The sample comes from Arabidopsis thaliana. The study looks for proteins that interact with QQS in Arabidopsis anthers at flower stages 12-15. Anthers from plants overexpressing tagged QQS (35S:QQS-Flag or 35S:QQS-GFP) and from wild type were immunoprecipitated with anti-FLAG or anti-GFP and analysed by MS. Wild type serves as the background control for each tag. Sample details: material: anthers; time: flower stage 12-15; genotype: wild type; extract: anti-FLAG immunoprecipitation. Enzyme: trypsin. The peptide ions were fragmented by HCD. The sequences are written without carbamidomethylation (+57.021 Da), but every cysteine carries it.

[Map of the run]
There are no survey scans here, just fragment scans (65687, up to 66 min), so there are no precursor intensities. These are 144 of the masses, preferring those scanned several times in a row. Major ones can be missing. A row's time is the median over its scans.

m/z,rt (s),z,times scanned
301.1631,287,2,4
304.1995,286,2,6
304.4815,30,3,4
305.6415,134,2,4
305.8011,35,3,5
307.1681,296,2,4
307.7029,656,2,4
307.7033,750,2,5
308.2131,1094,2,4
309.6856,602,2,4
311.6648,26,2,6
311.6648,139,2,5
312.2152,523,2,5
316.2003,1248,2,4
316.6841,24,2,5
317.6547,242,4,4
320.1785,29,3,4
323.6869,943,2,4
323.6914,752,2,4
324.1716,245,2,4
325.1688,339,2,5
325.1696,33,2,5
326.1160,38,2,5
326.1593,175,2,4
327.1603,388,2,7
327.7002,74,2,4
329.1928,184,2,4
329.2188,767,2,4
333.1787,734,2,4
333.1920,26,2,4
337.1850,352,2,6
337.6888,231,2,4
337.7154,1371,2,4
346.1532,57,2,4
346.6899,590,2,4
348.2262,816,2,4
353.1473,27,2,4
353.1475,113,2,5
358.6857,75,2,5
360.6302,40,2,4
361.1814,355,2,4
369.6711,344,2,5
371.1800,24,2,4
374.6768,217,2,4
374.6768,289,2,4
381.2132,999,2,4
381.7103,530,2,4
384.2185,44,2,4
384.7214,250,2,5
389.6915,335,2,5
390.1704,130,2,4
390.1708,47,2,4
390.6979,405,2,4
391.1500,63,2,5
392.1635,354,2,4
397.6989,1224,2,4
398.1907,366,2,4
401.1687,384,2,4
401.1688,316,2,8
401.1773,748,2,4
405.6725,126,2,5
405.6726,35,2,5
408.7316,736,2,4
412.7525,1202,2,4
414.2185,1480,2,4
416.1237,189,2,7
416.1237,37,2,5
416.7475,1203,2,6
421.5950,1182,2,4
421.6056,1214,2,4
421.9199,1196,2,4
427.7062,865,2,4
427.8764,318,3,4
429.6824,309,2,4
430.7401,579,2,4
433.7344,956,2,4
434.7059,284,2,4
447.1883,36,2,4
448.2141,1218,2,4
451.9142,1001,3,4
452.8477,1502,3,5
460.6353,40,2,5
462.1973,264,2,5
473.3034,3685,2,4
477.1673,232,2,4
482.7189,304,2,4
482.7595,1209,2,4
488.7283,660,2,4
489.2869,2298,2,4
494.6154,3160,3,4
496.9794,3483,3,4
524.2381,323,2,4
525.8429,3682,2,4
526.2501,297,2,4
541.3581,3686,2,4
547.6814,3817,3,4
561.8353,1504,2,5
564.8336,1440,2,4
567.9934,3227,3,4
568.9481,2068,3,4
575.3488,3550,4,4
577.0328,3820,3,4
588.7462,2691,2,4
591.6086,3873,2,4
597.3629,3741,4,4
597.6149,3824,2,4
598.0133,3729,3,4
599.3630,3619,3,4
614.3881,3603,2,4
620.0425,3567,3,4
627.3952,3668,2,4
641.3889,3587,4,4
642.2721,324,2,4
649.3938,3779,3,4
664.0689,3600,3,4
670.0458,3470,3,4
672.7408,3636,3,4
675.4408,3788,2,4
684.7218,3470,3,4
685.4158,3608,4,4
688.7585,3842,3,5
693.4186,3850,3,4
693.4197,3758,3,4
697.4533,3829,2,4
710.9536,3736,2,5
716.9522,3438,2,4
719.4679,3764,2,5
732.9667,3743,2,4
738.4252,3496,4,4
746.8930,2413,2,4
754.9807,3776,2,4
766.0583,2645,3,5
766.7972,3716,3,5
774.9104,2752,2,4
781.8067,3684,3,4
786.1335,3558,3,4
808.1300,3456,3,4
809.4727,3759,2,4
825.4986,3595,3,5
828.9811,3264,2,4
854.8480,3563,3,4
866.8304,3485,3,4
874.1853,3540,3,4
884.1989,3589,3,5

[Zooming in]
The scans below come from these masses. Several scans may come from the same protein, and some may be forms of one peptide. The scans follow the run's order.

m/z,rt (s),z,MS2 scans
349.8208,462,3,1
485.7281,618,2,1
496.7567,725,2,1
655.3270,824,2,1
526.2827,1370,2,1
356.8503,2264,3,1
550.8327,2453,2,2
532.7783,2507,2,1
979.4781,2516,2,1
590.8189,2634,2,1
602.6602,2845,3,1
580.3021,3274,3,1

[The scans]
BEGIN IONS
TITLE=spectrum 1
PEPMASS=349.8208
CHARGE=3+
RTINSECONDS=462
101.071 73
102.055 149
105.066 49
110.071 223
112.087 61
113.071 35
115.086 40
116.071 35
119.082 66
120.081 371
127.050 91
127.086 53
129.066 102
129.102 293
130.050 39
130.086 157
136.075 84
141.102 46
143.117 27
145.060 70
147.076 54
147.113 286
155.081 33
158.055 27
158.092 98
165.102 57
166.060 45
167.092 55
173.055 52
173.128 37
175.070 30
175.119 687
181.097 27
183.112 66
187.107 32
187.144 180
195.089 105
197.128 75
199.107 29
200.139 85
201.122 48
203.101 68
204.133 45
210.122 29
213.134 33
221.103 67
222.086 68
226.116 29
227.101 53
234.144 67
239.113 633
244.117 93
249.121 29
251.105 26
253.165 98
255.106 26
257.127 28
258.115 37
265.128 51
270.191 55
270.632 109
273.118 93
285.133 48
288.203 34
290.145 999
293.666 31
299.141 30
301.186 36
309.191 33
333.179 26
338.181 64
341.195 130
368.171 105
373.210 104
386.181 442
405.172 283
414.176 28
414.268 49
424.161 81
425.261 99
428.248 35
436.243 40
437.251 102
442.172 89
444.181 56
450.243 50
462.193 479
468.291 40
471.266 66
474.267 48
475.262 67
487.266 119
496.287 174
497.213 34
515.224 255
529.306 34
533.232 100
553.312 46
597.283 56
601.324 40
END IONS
Labelled peaks:
| m/z | ion |
|---|---|
| 290.15 | y2 |
| 175.12 | y1 |
| 239.11 | b2 |
| 462.19 | y4 |
| 386.18 | b3 |
| 120.08 | immonium F |
| 405.17 | y3 |
| 515.22 | b4 |
| 110.07 | immonium H |
| 102.06 | immonium E |
| 368.17 | b3-H2O |
| 129.07 | internal AG |
| 533.23 | y5 |
| 158.09 | y1-NH3 |
| 273.12 | y2-NH3 |
| 101.07 | internal AG-CO |
| 145.06 | internal GD-CO |
| 221.10 | b2-H2O |
| 112.09 | immonium R-NH3 |
| 444.18 | y4-H2O |
| 173.06 | internal GD |
| 285.13 | internal HF |
| 258.12 | b4²⁺ |
| 497.21 | b4-H2O |
| 414.18 | internal HFE |
Peptide call: THFEAGDDR
Est. probability: 99%
Protein: Photosystem I reaction center subunit V, chloroplastic (PSAG, Q9S7N7)

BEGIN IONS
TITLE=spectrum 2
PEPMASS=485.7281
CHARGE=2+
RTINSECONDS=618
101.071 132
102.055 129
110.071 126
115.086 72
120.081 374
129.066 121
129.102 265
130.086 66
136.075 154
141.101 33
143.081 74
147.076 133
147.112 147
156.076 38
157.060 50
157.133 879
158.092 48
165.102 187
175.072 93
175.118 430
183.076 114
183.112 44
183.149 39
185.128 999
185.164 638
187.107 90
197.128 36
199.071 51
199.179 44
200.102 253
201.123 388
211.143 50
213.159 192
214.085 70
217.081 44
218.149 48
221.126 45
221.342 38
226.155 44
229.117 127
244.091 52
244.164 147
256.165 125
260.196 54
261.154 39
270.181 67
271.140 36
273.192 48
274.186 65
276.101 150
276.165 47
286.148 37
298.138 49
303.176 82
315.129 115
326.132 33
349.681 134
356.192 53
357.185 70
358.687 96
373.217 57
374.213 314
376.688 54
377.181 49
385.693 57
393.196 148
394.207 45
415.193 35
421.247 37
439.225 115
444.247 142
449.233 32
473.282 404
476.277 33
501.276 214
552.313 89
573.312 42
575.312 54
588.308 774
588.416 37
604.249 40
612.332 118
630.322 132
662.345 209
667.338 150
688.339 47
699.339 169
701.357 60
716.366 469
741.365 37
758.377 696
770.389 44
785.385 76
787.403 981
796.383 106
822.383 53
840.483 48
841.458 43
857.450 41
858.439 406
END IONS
Labelled peaks:
| m/z | ion |
|---|---|
| 175.12 | y1 |
| 136.08 | immonium Y |
| 667.34 | y5 |
| 147.08 | a2 |
| 102.06 | immonium E |
| 439.23 | y3 |
| 796.38 | y6 |
| 175.07 | b2 |
| 552.31 | y4 |
| 157.06 | b2-H2O |
| 158.09 | y1-NH3 |
| 276.17 | y2 |
Peptide call: SSEDIYTR
Est. probability: 90%
Protein: Probable ADP-ribosylation factor GTPase-activating protein AGD6 (AGD6, Q9M354)

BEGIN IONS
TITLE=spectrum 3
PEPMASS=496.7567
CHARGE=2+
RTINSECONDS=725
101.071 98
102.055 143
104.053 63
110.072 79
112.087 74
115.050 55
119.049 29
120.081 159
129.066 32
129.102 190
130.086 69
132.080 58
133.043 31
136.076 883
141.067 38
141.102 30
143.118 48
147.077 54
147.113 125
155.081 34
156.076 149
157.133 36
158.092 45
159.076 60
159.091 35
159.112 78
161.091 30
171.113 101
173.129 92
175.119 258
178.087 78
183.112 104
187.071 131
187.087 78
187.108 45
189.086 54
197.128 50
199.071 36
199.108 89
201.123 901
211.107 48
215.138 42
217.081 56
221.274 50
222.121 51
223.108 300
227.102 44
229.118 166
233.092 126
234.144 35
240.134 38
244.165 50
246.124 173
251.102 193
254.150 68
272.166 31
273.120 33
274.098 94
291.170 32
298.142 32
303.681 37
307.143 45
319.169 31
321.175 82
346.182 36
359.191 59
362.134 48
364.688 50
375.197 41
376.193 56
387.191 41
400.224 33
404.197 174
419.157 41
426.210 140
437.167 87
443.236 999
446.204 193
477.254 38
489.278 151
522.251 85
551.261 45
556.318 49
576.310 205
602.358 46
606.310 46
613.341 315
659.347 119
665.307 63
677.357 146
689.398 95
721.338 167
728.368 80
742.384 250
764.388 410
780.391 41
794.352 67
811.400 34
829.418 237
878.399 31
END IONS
Labelled peaks:
| m/z | ion |
|---|---|
| 201.12 | a2 |
| 764.39 | y7 |
| 175.12 | y1 |
| 576.31 | y5 |
| 229.12 | b2 |
| 489.28 | y4 |
| 677.36 | y6 |
| 659.35 | y6-H2O |
| 112.09 | immonium R-NH3 |
| 211.11 | b2-H2O |
| 158.09 | y1-NH3 |
| 298.14 | b3-H2O |
Peptide call: DLSTSSNLR
Est. probability: 99%
Protein: Probable inactive receptor kinase At1g48480 (RKL1, Q9LP77)
Probably co-isolated: YSEGIPGNR (2+, m/z 496.74): b2 251.10, y3 346.18, b4 437.17, y4 443.24, y5 556.32, y6 613.34, y7 742.38, y8 829.42

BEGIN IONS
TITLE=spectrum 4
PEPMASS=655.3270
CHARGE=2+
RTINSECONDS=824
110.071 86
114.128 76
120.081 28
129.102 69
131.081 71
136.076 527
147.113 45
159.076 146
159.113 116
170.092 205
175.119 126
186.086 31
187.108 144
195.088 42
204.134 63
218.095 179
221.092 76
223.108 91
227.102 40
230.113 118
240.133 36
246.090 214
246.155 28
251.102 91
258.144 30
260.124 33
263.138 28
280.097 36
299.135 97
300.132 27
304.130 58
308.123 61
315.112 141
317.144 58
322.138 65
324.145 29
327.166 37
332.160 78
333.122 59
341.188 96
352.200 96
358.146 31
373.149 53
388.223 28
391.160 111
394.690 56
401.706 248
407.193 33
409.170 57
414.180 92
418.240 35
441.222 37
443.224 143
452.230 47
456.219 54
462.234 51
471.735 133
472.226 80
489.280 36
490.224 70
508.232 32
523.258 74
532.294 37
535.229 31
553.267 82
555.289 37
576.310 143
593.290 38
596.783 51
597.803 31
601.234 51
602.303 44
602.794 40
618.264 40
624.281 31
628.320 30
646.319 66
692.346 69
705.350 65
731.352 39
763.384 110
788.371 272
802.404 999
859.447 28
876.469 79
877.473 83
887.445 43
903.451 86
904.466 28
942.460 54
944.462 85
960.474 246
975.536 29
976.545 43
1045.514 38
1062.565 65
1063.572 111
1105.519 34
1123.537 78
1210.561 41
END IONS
Labelled peaks:
| m/z | ion |
|---|---|
| 802.40 | y8 |
| 136.08 | immonium Y |
| 401.71 | y8²⁺ |
| 960.47 | y10 |
| 159.08 | internal GT |
| 187.11 | b2 |
| 443.22 | y9-H2O²⁺ |
| 576.31 | y6 |
| 471.74 | y10-H2O²⁺ |
| 175.12 | y1 |
| 159.11 | a2 |
| 223.11 | internal SY-CO |
| 251.10 | internal SY |
| 903.45 | y9 |
| 553.27 | y11-H2O²⁺ |
| 472.23 | y10-NH3²⁺ |
| 1123.54 | y11 |
| 332.16 | b3-H2O |
| 221.09 | internal YG |
| 131.08 | internal GT-CO |
| 490.22 | b5-H2O |
| 646.32 | precursor-H2O²⁺ |
| 322.14 | internal YGT |
| 705.35 | y7 |
| 308.12 | internal SYG |
| 304.13 | internal YGT-H2O |
| 409.17 | internal SYGT |
| 942.46 | y10-H2O |
| 596.78 | y12-H2O²⁺ |
| 452.23 | y9²⁺ |
| 1210.56 | y12 |
| 227.10 | internal PE |
| 489.28 | y5 |
| 418.24 | y4 |
| 1105.52 | y11-H2O |
| 407.19 | b4 |
| 260.12 | internal SAT |
| 246.16 | y2 |
Peptide call: VSYGTPESATAAR
Est. probability: 90%
Protein: Serine/threonine-protein phosphatase BSL2 (BSL2, Q9SJF0) (or a close relative)

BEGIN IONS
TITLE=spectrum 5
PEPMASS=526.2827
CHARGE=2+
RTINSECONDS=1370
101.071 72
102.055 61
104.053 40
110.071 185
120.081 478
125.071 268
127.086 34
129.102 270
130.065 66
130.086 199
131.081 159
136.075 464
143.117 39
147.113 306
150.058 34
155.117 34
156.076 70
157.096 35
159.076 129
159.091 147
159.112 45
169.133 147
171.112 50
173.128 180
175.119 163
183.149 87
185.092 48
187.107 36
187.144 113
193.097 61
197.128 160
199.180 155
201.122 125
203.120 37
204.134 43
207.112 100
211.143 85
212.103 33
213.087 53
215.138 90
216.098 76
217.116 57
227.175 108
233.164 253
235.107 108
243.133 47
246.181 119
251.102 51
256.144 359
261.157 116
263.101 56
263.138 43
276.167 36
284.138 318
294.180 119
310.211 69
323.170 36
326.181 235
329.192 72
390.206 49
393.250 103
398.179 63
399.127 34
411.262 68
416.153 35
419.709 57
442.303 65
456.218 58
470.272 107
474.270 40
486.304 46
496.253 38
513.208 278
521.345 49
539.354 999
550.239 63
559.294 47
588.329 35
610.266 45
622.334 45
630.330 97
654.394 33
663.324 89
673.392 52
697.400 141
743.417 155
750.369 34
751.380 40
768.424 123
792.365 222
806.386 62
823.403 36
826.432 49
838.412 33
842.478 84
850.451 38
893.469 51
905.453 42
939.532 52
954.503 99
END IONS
Labelled peaks:
| m/z | ion |
|---|---|
| 539.35 | y5 |
| 256.14 | a2 |
| 284.14 | b2 |
| 147.11 | y1 |
| 513.21 | b4 |
| 129.10 | y1-H2O |
| 130.09 | y1-NH3 |
| 159.09 | immonium W |
| 768.42 | y7 |
| 294.18 | internal PPV |
| 246.18 | y2 |
| 393.25 | internal PPVV |
| 954.50 | y8 |
| 442.30 | y4 |
| 398.18 | b3 |
| 806.39 | b7 |
| 610.27 | b5 |
| 905.45 | b8 |
| 416.15 | internal WND |
Peptide call: PWNDPPVVK
Est. probability: 99%
Protein: Probable ADP-ribosylation factor GTPase-activating protein AGD6 (AGD6, Q9M354)

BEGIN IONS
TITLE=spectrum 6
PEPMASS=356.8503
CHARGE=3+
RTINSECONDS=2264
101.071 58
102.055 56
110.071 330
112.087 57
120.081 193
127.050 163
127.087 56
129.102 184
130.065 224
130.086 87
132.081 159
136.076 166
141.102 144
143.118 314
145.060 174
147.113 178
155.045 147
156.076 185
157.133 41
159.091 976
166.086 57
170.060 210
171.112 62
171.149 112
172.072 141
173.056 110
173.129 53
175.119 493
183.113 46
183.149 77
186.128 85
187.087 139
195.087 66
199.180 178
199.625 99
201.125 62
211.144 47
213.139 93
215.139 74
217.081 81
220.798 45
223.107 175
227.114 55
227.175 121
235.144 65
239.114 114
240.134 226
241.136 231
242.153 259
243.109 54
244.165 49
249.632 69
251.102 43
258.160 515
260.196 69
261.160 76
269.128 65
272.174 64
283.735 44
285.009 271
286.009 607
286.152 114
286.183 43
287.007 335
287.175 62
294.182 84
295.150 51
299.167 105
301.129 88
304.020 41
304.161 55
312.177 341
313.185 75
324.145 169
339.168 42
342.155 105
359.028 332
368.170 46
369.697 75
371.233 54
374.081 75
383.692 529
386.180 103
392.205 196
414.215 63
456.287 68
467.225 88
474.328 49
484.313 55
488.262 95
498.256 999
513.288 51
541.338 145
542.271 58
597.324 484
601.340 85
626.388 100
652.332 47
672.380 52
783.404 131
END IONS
Labelled peaks:
| m/z | ion |
|---|---|
| 498.26 | y3 |
| 159.09 | immonium W |
| 383.69 | y5-NH3²⁺ |
| 175.12 | y1 |
| 597.32 | y4 |
| 312.18 | y2 |
| 110.07 | immonium H |
| 392.21 | y5²⁺ |
| 145.06 | a2 |
| 155.05 | b2-H2O |
| 783.40 | y5 |
| 173.06 | b2 |
| 299.17 | y4²⁺ |
| 249.63 | y3²⁺ |
| 112.09 | immonium R-NH3 |
| 295.15 | y2-NH3 |
Peptide call: DGIWVWHR
Est. probability: 99%
Protein: Serine/threonine-protein phosphatase BSL2 (BSL2, Q9SJF0) (or a close relative)
Probably co-isolated: LYHLQVALGHFK (4+, m/z 357.20): y1 147.11, y2 294.18, b3 414.22, y4 488.26, y5 601.34, y6 672.38

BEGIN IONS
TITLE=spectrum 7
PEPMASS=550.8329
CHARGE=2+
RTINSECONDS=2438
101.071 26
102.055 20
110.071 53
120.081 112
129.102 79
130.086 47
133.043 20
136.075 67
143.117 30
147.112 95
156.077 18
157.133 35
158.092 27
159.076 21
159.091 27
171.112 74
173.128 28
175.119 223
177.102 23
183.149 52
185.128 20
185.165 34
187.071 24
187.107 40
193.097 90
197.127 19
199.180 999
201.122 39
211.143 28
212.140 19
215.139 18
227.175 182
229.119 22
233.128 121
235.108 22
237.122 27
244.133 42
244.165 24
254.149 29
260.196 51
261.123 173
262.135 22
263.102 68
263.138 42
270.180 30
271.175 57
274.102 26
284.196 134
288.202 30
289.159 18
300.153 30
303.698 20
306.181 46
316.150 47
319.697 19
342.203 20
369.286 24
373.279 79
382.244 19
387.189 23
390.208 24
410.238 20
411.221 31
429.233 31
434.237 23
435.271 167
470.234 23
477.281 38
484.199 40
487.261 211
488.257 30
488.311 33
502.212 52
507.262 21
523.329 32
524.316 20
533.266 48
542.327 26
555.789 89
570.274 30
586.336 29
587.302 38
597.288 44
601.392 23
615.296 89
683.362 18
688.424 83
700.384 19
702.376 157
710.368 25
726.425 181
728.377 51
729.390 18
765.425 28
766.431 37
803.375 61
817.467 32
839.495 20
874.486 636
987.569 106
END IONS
Labelled peaks:
| m/z | ion |
|---|---|
| 199.18 | a2 |
| 874.49 | y8 |
| 227.18 | b2 |
| 284.20 | b3 |
| 987.57 | y9 |
| 147.11 | y1 |
| 688.42 | y6 |
| 373.28 | y3 |
| 129.10 | y1-H2O |
| 171.11 | internal IG |
| 260.20 | y2 |
| 728.38 | b7 |
| 316.15 | internal SLD |
| 130.09 | y1-NH3 |
| 201.12 | internal SL |
| 488.31 | y4 |
| 817.47 | y7 |
| 429.23 | y8-NH3²⁺ |
| 300.15 | internal IGE |
| 143.12 | internal IG-CO |
| 173.13 | internal SL-CO |
| 274.10 | internal GES |
| 710.37 | b7-H2O |
| 187.07 | internal GE |
| 387.19 | internal IGES |
| 601.39 | y5 |
| 229.12 | internal LD |
| 159.08 | internal GE-CO |
| 342.20 | internal LDL |
| 102.06 | immonium E |
| 700.38 | a7 |
Peptide call: IIGESLDLIK
Est. probability: 99%
Protein: Glutathione S-transferase L3 (GSTL3, Q9LZ06)

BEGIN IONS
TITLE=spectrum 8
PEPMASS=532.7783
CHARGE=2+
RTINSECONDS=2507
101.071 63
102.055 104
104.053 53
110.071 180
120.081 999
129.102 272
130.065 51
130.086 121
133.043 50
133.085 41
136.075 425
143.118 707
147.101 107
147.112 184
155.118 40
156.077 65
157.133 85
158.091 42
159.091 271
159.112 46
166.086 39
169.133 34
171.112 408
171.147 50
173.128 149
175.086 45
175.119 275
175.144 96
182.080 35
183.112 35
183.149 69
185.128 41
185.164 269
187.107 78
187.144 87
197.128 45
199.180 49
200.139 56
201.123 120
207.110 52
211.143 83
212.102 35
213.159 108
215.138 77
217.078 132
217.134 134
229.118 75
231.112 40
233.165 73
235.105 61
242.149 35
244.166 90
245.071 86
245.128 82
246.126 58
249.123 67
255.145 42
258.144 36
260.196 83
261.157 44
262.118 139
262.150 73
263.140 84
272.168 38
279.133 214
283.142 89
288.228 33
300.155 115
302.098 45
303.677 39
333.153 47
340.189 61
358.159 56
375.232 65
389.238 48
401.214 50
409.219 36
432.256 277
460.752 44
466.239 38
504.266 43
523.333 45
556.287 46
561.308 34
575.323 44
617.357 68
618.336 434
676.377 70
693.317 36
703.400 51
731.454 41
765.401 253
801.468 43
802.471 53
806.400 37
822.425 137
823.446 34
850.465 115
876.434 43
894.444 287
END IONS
Labelled peaks:
| m/z | ion |
|---|---|
| 120.08 | immonium F |
| 143.12 | a2 |
| 618.34 | y5 |
| 171.11 | b2 |
| 894.44 | y7 |
| 432.26 | y4 |
| 175.12 | y1 |
| 159.09 | immonium W |
| 765.40 | y6 |
| 300.16 | b3 |
| 102.06 | immonium E |
| 262.15 | y2 |
| 375.23 | y3 |
| 876.43 | y7-H2O |
| 158.09 | y1-NH3 |
| 258.14 | internal GLS |
Peptide call: AVEFWGLSR
Est. probability: 99%
Protein: E3 ubiquitin-protein ligase listerin (At5g58410, Q9FGI1)
Probably co-isolated: FNAILDELK (2+, m/z 531.80): y1 147.11, y2 260.20, b2 262.12, b3 333.15, y3 389.24, y4 504.27, y7 801.47

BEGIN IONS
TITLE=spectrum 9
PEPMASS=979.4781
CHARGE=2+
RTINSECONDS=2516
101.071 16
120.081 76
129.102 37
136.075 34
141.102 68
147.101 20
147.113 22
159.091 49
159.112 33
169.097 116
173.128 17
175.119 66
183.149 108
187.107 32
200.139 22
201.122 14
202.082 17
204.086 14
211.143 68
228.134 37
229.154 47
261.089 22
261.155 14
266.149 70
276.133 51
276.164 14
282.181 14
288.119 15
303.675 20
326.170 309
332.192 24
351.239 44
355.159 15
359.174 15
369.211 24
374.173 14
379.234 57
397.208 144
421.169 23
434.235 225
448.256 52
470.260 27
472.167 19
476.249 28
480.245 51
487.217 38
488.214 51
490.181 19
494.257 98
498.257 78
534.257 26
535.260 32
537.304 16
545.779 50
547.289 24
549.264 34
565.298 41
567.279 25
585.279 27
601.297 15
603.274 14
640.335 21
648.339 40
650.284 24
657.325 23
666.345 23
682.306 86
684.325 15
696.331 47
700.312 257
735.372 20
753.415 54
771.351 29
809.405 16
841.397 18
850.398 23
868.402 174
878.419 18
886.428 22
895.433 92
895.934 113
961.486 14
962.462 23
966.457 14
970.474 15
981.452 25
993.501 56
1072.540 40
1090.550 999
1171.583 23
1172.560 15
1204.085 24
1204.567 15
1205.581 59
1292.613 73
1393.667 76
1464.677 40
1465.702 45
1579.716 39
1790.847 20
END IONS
Labelled peaks:
| m/z | ion |
|---|---|
| 1090.55 | y10 |
| 326.17 | internal PLD |
| 434.24 | y4 |
| 868.40 | b9 |
| 397.21 | internal APLD |
| 169.10 | b2 |
| 895.93 | y17²⁺ isotope |
| 183.15 | internal PL-CO |
| 494.26 | b5 |
| 895.43 | y17²⁺ |
| 498.26 | internal PLDAT |
| 120.08 | immonium F |
| 1393.67 | y13 |
| 1292.61 | y12 |
| 266.15 | b3 |
| 141.10 | a2 |
| 211.14 | internal PL |
| 175.12 | y1 |
| 1205.58 | y11 |
| 379.23 | b4 |
| 993.50 | y9 |
| 545.78 | y10²⁺ |
| 696.33 | y6 |
| 351.24 | a4 |
| 565.30 | b6 |
| 648.34 | b7-H2O |
| 1464.68 | y14 |
| 1072.54 | y10-H2O |
| 1579.72 | y15 |
| 549.26 | y5 |
| 476.25 | b5-H2O |
| 547.29 | b6-H2O |
| 657.33 | internal PPSLFD |
| 666.35 | b7 |
| 421.17 | internal FDGT |
| 850.40 | b9-H2O |
| 886.43 | y17-H2O²⁺ |
| 735.37 | b8-H2O |
| 173.13 | internal SL-CO |
| 809.41 | y7 |
| 537.30 | a6 |
| 970.47 | precursor-H2O²⁺ |
| 288.12 | internal DAT |
| 201.12 | internal SL |
| 282.18 | internal APL |
| 276.16 | y2 |
Peptide call: PAPLDATSDPPSLFDGTTR
Est. probability: 99%
Protein: Glutathione S-transferase L3 (GSTL3, Q9LZ06)

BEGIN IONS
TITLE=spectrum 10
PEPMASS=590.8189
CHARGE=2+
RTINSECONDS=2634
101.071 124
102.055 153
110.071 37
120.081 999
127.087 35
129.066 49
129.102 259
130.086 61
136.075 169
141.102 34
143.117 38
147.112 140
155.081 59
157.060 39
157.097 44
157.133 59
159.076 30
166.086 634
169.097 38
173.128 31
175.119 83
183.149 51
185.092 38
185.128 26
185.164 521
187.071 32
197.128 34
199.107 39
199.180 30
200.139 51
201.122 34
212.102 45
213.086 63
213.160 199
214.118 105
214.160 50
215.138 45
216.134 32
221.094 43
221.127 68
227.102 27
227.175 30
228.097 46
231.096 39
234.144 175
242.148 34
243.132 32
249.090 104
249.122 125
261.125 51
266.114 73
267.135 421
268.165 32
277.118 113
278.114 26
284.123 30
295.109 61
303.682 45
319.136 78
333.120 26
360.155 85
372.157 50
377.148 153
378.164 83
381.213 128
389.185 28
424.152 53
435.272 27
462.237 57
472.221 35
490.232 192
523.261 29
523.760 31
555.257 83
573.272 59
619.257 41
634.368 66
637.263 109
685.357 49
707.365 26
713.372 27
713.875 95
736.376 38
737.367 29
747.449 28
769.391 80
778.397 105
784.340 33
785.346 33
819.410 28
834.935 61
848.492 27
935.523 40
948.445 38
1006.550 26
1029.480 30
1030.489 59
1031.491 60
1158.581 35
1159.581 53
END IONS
Labelled peaks:
| m/z | ion |
|---|---|
| 120.08 | immonium F |
| 101.07 | immonium Q |
| 175.12 | y1 |
| 634.37 | y5 |
| 228.10 | b3-H2O |
| 935.52 | y8 |
| 157.06 | b2-H2O |
| 747.45 | y6 |
| 848.49 | y7 |
| 435.27 | y3 |
| 1006.55 | y9 |
Peptide call: SSASTLAQFLR
Est. probability: 99%
Protein: E3 ubiquitin-protein ligase listerin (At5g58410, Q9FGI1)

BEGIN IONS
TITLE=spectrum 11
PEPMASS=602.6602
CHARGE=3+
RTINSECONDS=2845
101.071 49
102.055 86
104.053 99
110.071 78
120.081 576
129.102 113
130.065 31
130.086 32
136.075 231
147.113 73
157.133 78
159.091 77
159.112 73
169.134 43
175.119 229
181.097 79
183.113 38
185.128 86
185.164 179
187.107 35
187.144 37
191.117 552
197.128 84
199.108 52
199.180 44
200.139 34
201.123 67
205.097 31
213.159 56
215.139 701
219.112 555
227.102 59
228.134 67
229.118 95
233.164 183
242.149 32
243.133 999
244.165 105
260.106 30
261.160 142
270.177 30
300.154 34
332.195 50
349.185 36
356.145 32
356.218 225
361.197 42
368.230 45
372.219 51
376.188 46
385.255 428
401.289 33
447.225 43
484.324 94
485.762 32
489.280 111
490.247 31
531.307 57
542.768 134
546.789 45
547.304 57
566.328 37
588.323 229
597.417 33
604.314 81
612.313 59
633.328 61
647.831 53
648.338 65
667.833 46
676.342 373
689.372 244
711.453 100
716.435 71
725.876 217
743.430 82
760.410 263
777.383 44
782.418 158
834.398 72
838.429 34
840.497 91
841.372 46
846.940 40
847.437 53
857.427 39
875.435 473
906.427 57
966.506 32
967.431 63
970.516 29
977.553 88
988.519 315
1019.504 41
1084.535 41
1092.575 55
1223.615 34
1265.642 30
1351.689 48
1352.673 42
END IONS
Labelled peaks:
| m/z | ion |
|---|---|
| 243.13 | b2 |
| 215.14 | a2 |
| 385.26 | y3 |
| 676.34 | y12²⁺ |
| 175.12 | y1 |
| 356.22 | b3 |
| 725.88 | y13²⁺ |
| 782.42 | y14²⁺ |
| 489.28 | y8²⁺ |
| 711.45 | y6 |
| 104.05 | immonium M |
| 484.32 | y4 |
| 840.50 | y7 |
| 977.55 | y8 |
| 102.06 | immonium E |
| 110.07 | immonium H |
| 228.13 | internal VGA |
| 648.34 | y11²⁺ isotope |
| 612.31 | y10²⁺ |
| 1092.58 | y9 |
| 847.44 | y15²⁺ isotope |
| 647.83 | y11²⁺ |
| 1351.69 | y12 |
| 667.83 | y12-NH3²⁺ |
| 368.23 | y3-NH3 |
| 546.79 | y9²⁺ |
| 846.94 | y15²⁺ |
| 1223.62 | y10 |
| 838.43 | y15-NH3²⁺ |
| 260.11 | internal GAM |
Peptide call: IELVGAMDHENLVPLR
Est. probability: 99%
Protein: Probable inactive receptor kinase At1g48480 (RKL1, Q9LP77)

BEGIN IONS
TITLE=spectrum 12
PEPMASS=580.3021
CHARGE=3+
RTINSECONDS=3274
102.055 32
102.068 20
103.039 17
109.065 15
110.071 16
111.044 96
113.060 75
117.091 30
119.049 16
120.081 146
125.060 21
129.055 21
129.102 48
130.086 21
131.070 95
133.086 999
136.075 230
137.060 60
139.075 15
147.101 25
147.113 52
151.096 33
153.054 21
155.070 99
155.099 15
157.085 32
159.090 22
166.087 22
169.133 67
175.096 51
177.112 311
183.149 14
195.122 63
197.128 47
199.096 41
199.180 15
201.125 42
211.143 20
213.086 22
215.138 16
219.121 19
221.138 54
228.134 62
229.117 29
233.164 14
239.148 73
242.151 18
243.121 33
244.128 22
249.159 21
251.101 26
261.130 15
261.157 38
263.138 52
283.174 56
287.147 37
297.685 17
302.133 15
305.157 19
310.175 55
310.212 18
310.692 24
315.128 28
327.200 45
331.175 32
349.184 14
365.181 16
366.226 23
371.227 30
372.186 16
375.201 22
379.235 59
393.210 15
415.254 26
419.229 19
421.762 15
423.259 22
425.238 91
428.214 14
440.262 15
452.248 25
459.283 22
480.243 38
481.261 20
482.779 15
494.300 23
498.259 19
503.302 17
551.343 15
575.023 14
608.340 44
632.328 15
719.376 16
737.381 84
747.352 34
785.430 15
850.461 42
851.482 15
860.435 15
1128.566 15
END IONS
Labelled peaks:
| m/z | ion |
|---|---|
| 136.08 | immonium Y |
| 737.38 | y6 |
| 310.18 | y2 |
| 147.11 | y1 |
| 129.10 | y1-H2O |
| 608.34 | y5 |
| 850.46 | y7 |
| 480.24 | b5-H2O |
| 102.06 | a1 |
| 494.30 | y4 |
| 213.09 | b2-H2O |
| 423.26 | y3 |
| 130.09 | y1-NH3 |
| 498.26 | b5 |
| 719.38 | y12²⁺ |
| 302.13 | b3 |
| 1128.57 | y9 |
Peptide call: ETAPVLDYLENALYK
Est. probability: 99%
Protein: Glutathione S-transferase L3 (GSTL3, Q9LZ06)

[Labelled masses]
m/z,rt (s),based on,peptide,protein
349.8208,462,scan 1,THFEAGDDR,PSAG
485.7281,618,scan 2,SSEDIYTR,AGD6
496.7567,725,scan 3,DLSTSSNLR,RKL1
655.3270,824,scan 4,VSYGTPESATAAR,BSL2 (or a close relative)
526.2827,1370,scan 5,PWNDPPVVK,AGD6
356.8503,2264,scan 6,DGIWVWHR,BSL2 (or a close relative)
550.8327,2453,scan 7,IIGESLDLIK,GSTL3
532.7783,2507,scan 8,AVEFWGLSR,At5g58410
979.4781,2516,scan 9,PAPLDATSDPPSLFDGTTR,GSTL3
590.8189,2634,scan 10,SSASTLAQFLR,At5g58410
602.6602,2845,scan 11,IELVGAMDHENLVPLR,RKL1
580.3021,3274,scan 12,ETAPVLDYLENALYK,GSTL3

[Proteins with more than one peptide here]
- Scans 2 and 5: 2 peptides of Probable ADP-ribosylation factor GTPase-activating protein AGD6 (AGD6, Q9M354). These scans cover residues 119-127 and 188-195 of its 459 residues.
- Scans 3 and 11: 2 peptides of Probable inactive receptor kinase At1g48480 (RKL1, Q9LP77). These scans cover residues 116-124 and 415-430 of its 655 residues.
- Scans 4 and 6: 2 peptides of Serine/threonine-protein phosphatase BSL2 (BSL2, Q9SJF0). These scans cover residues 638-650 and 810-817 of its 1018 residues. Each could also come from a close relative.
- Scans 7, 9 and 12: 3 peptides of Glutathione S-transferase L3 (GSTL3, Q9LZ06). These scans cover residues 12-30, 89-98 and 145-159 of its 235 residues.
- Scans 8 and 10: 2 peptides of E3 ubiquitin-protein ligase listerin (At5g58410, Q9FGI1). These scans cover residues 922-932 and 1467-1475 of its 1873 residues.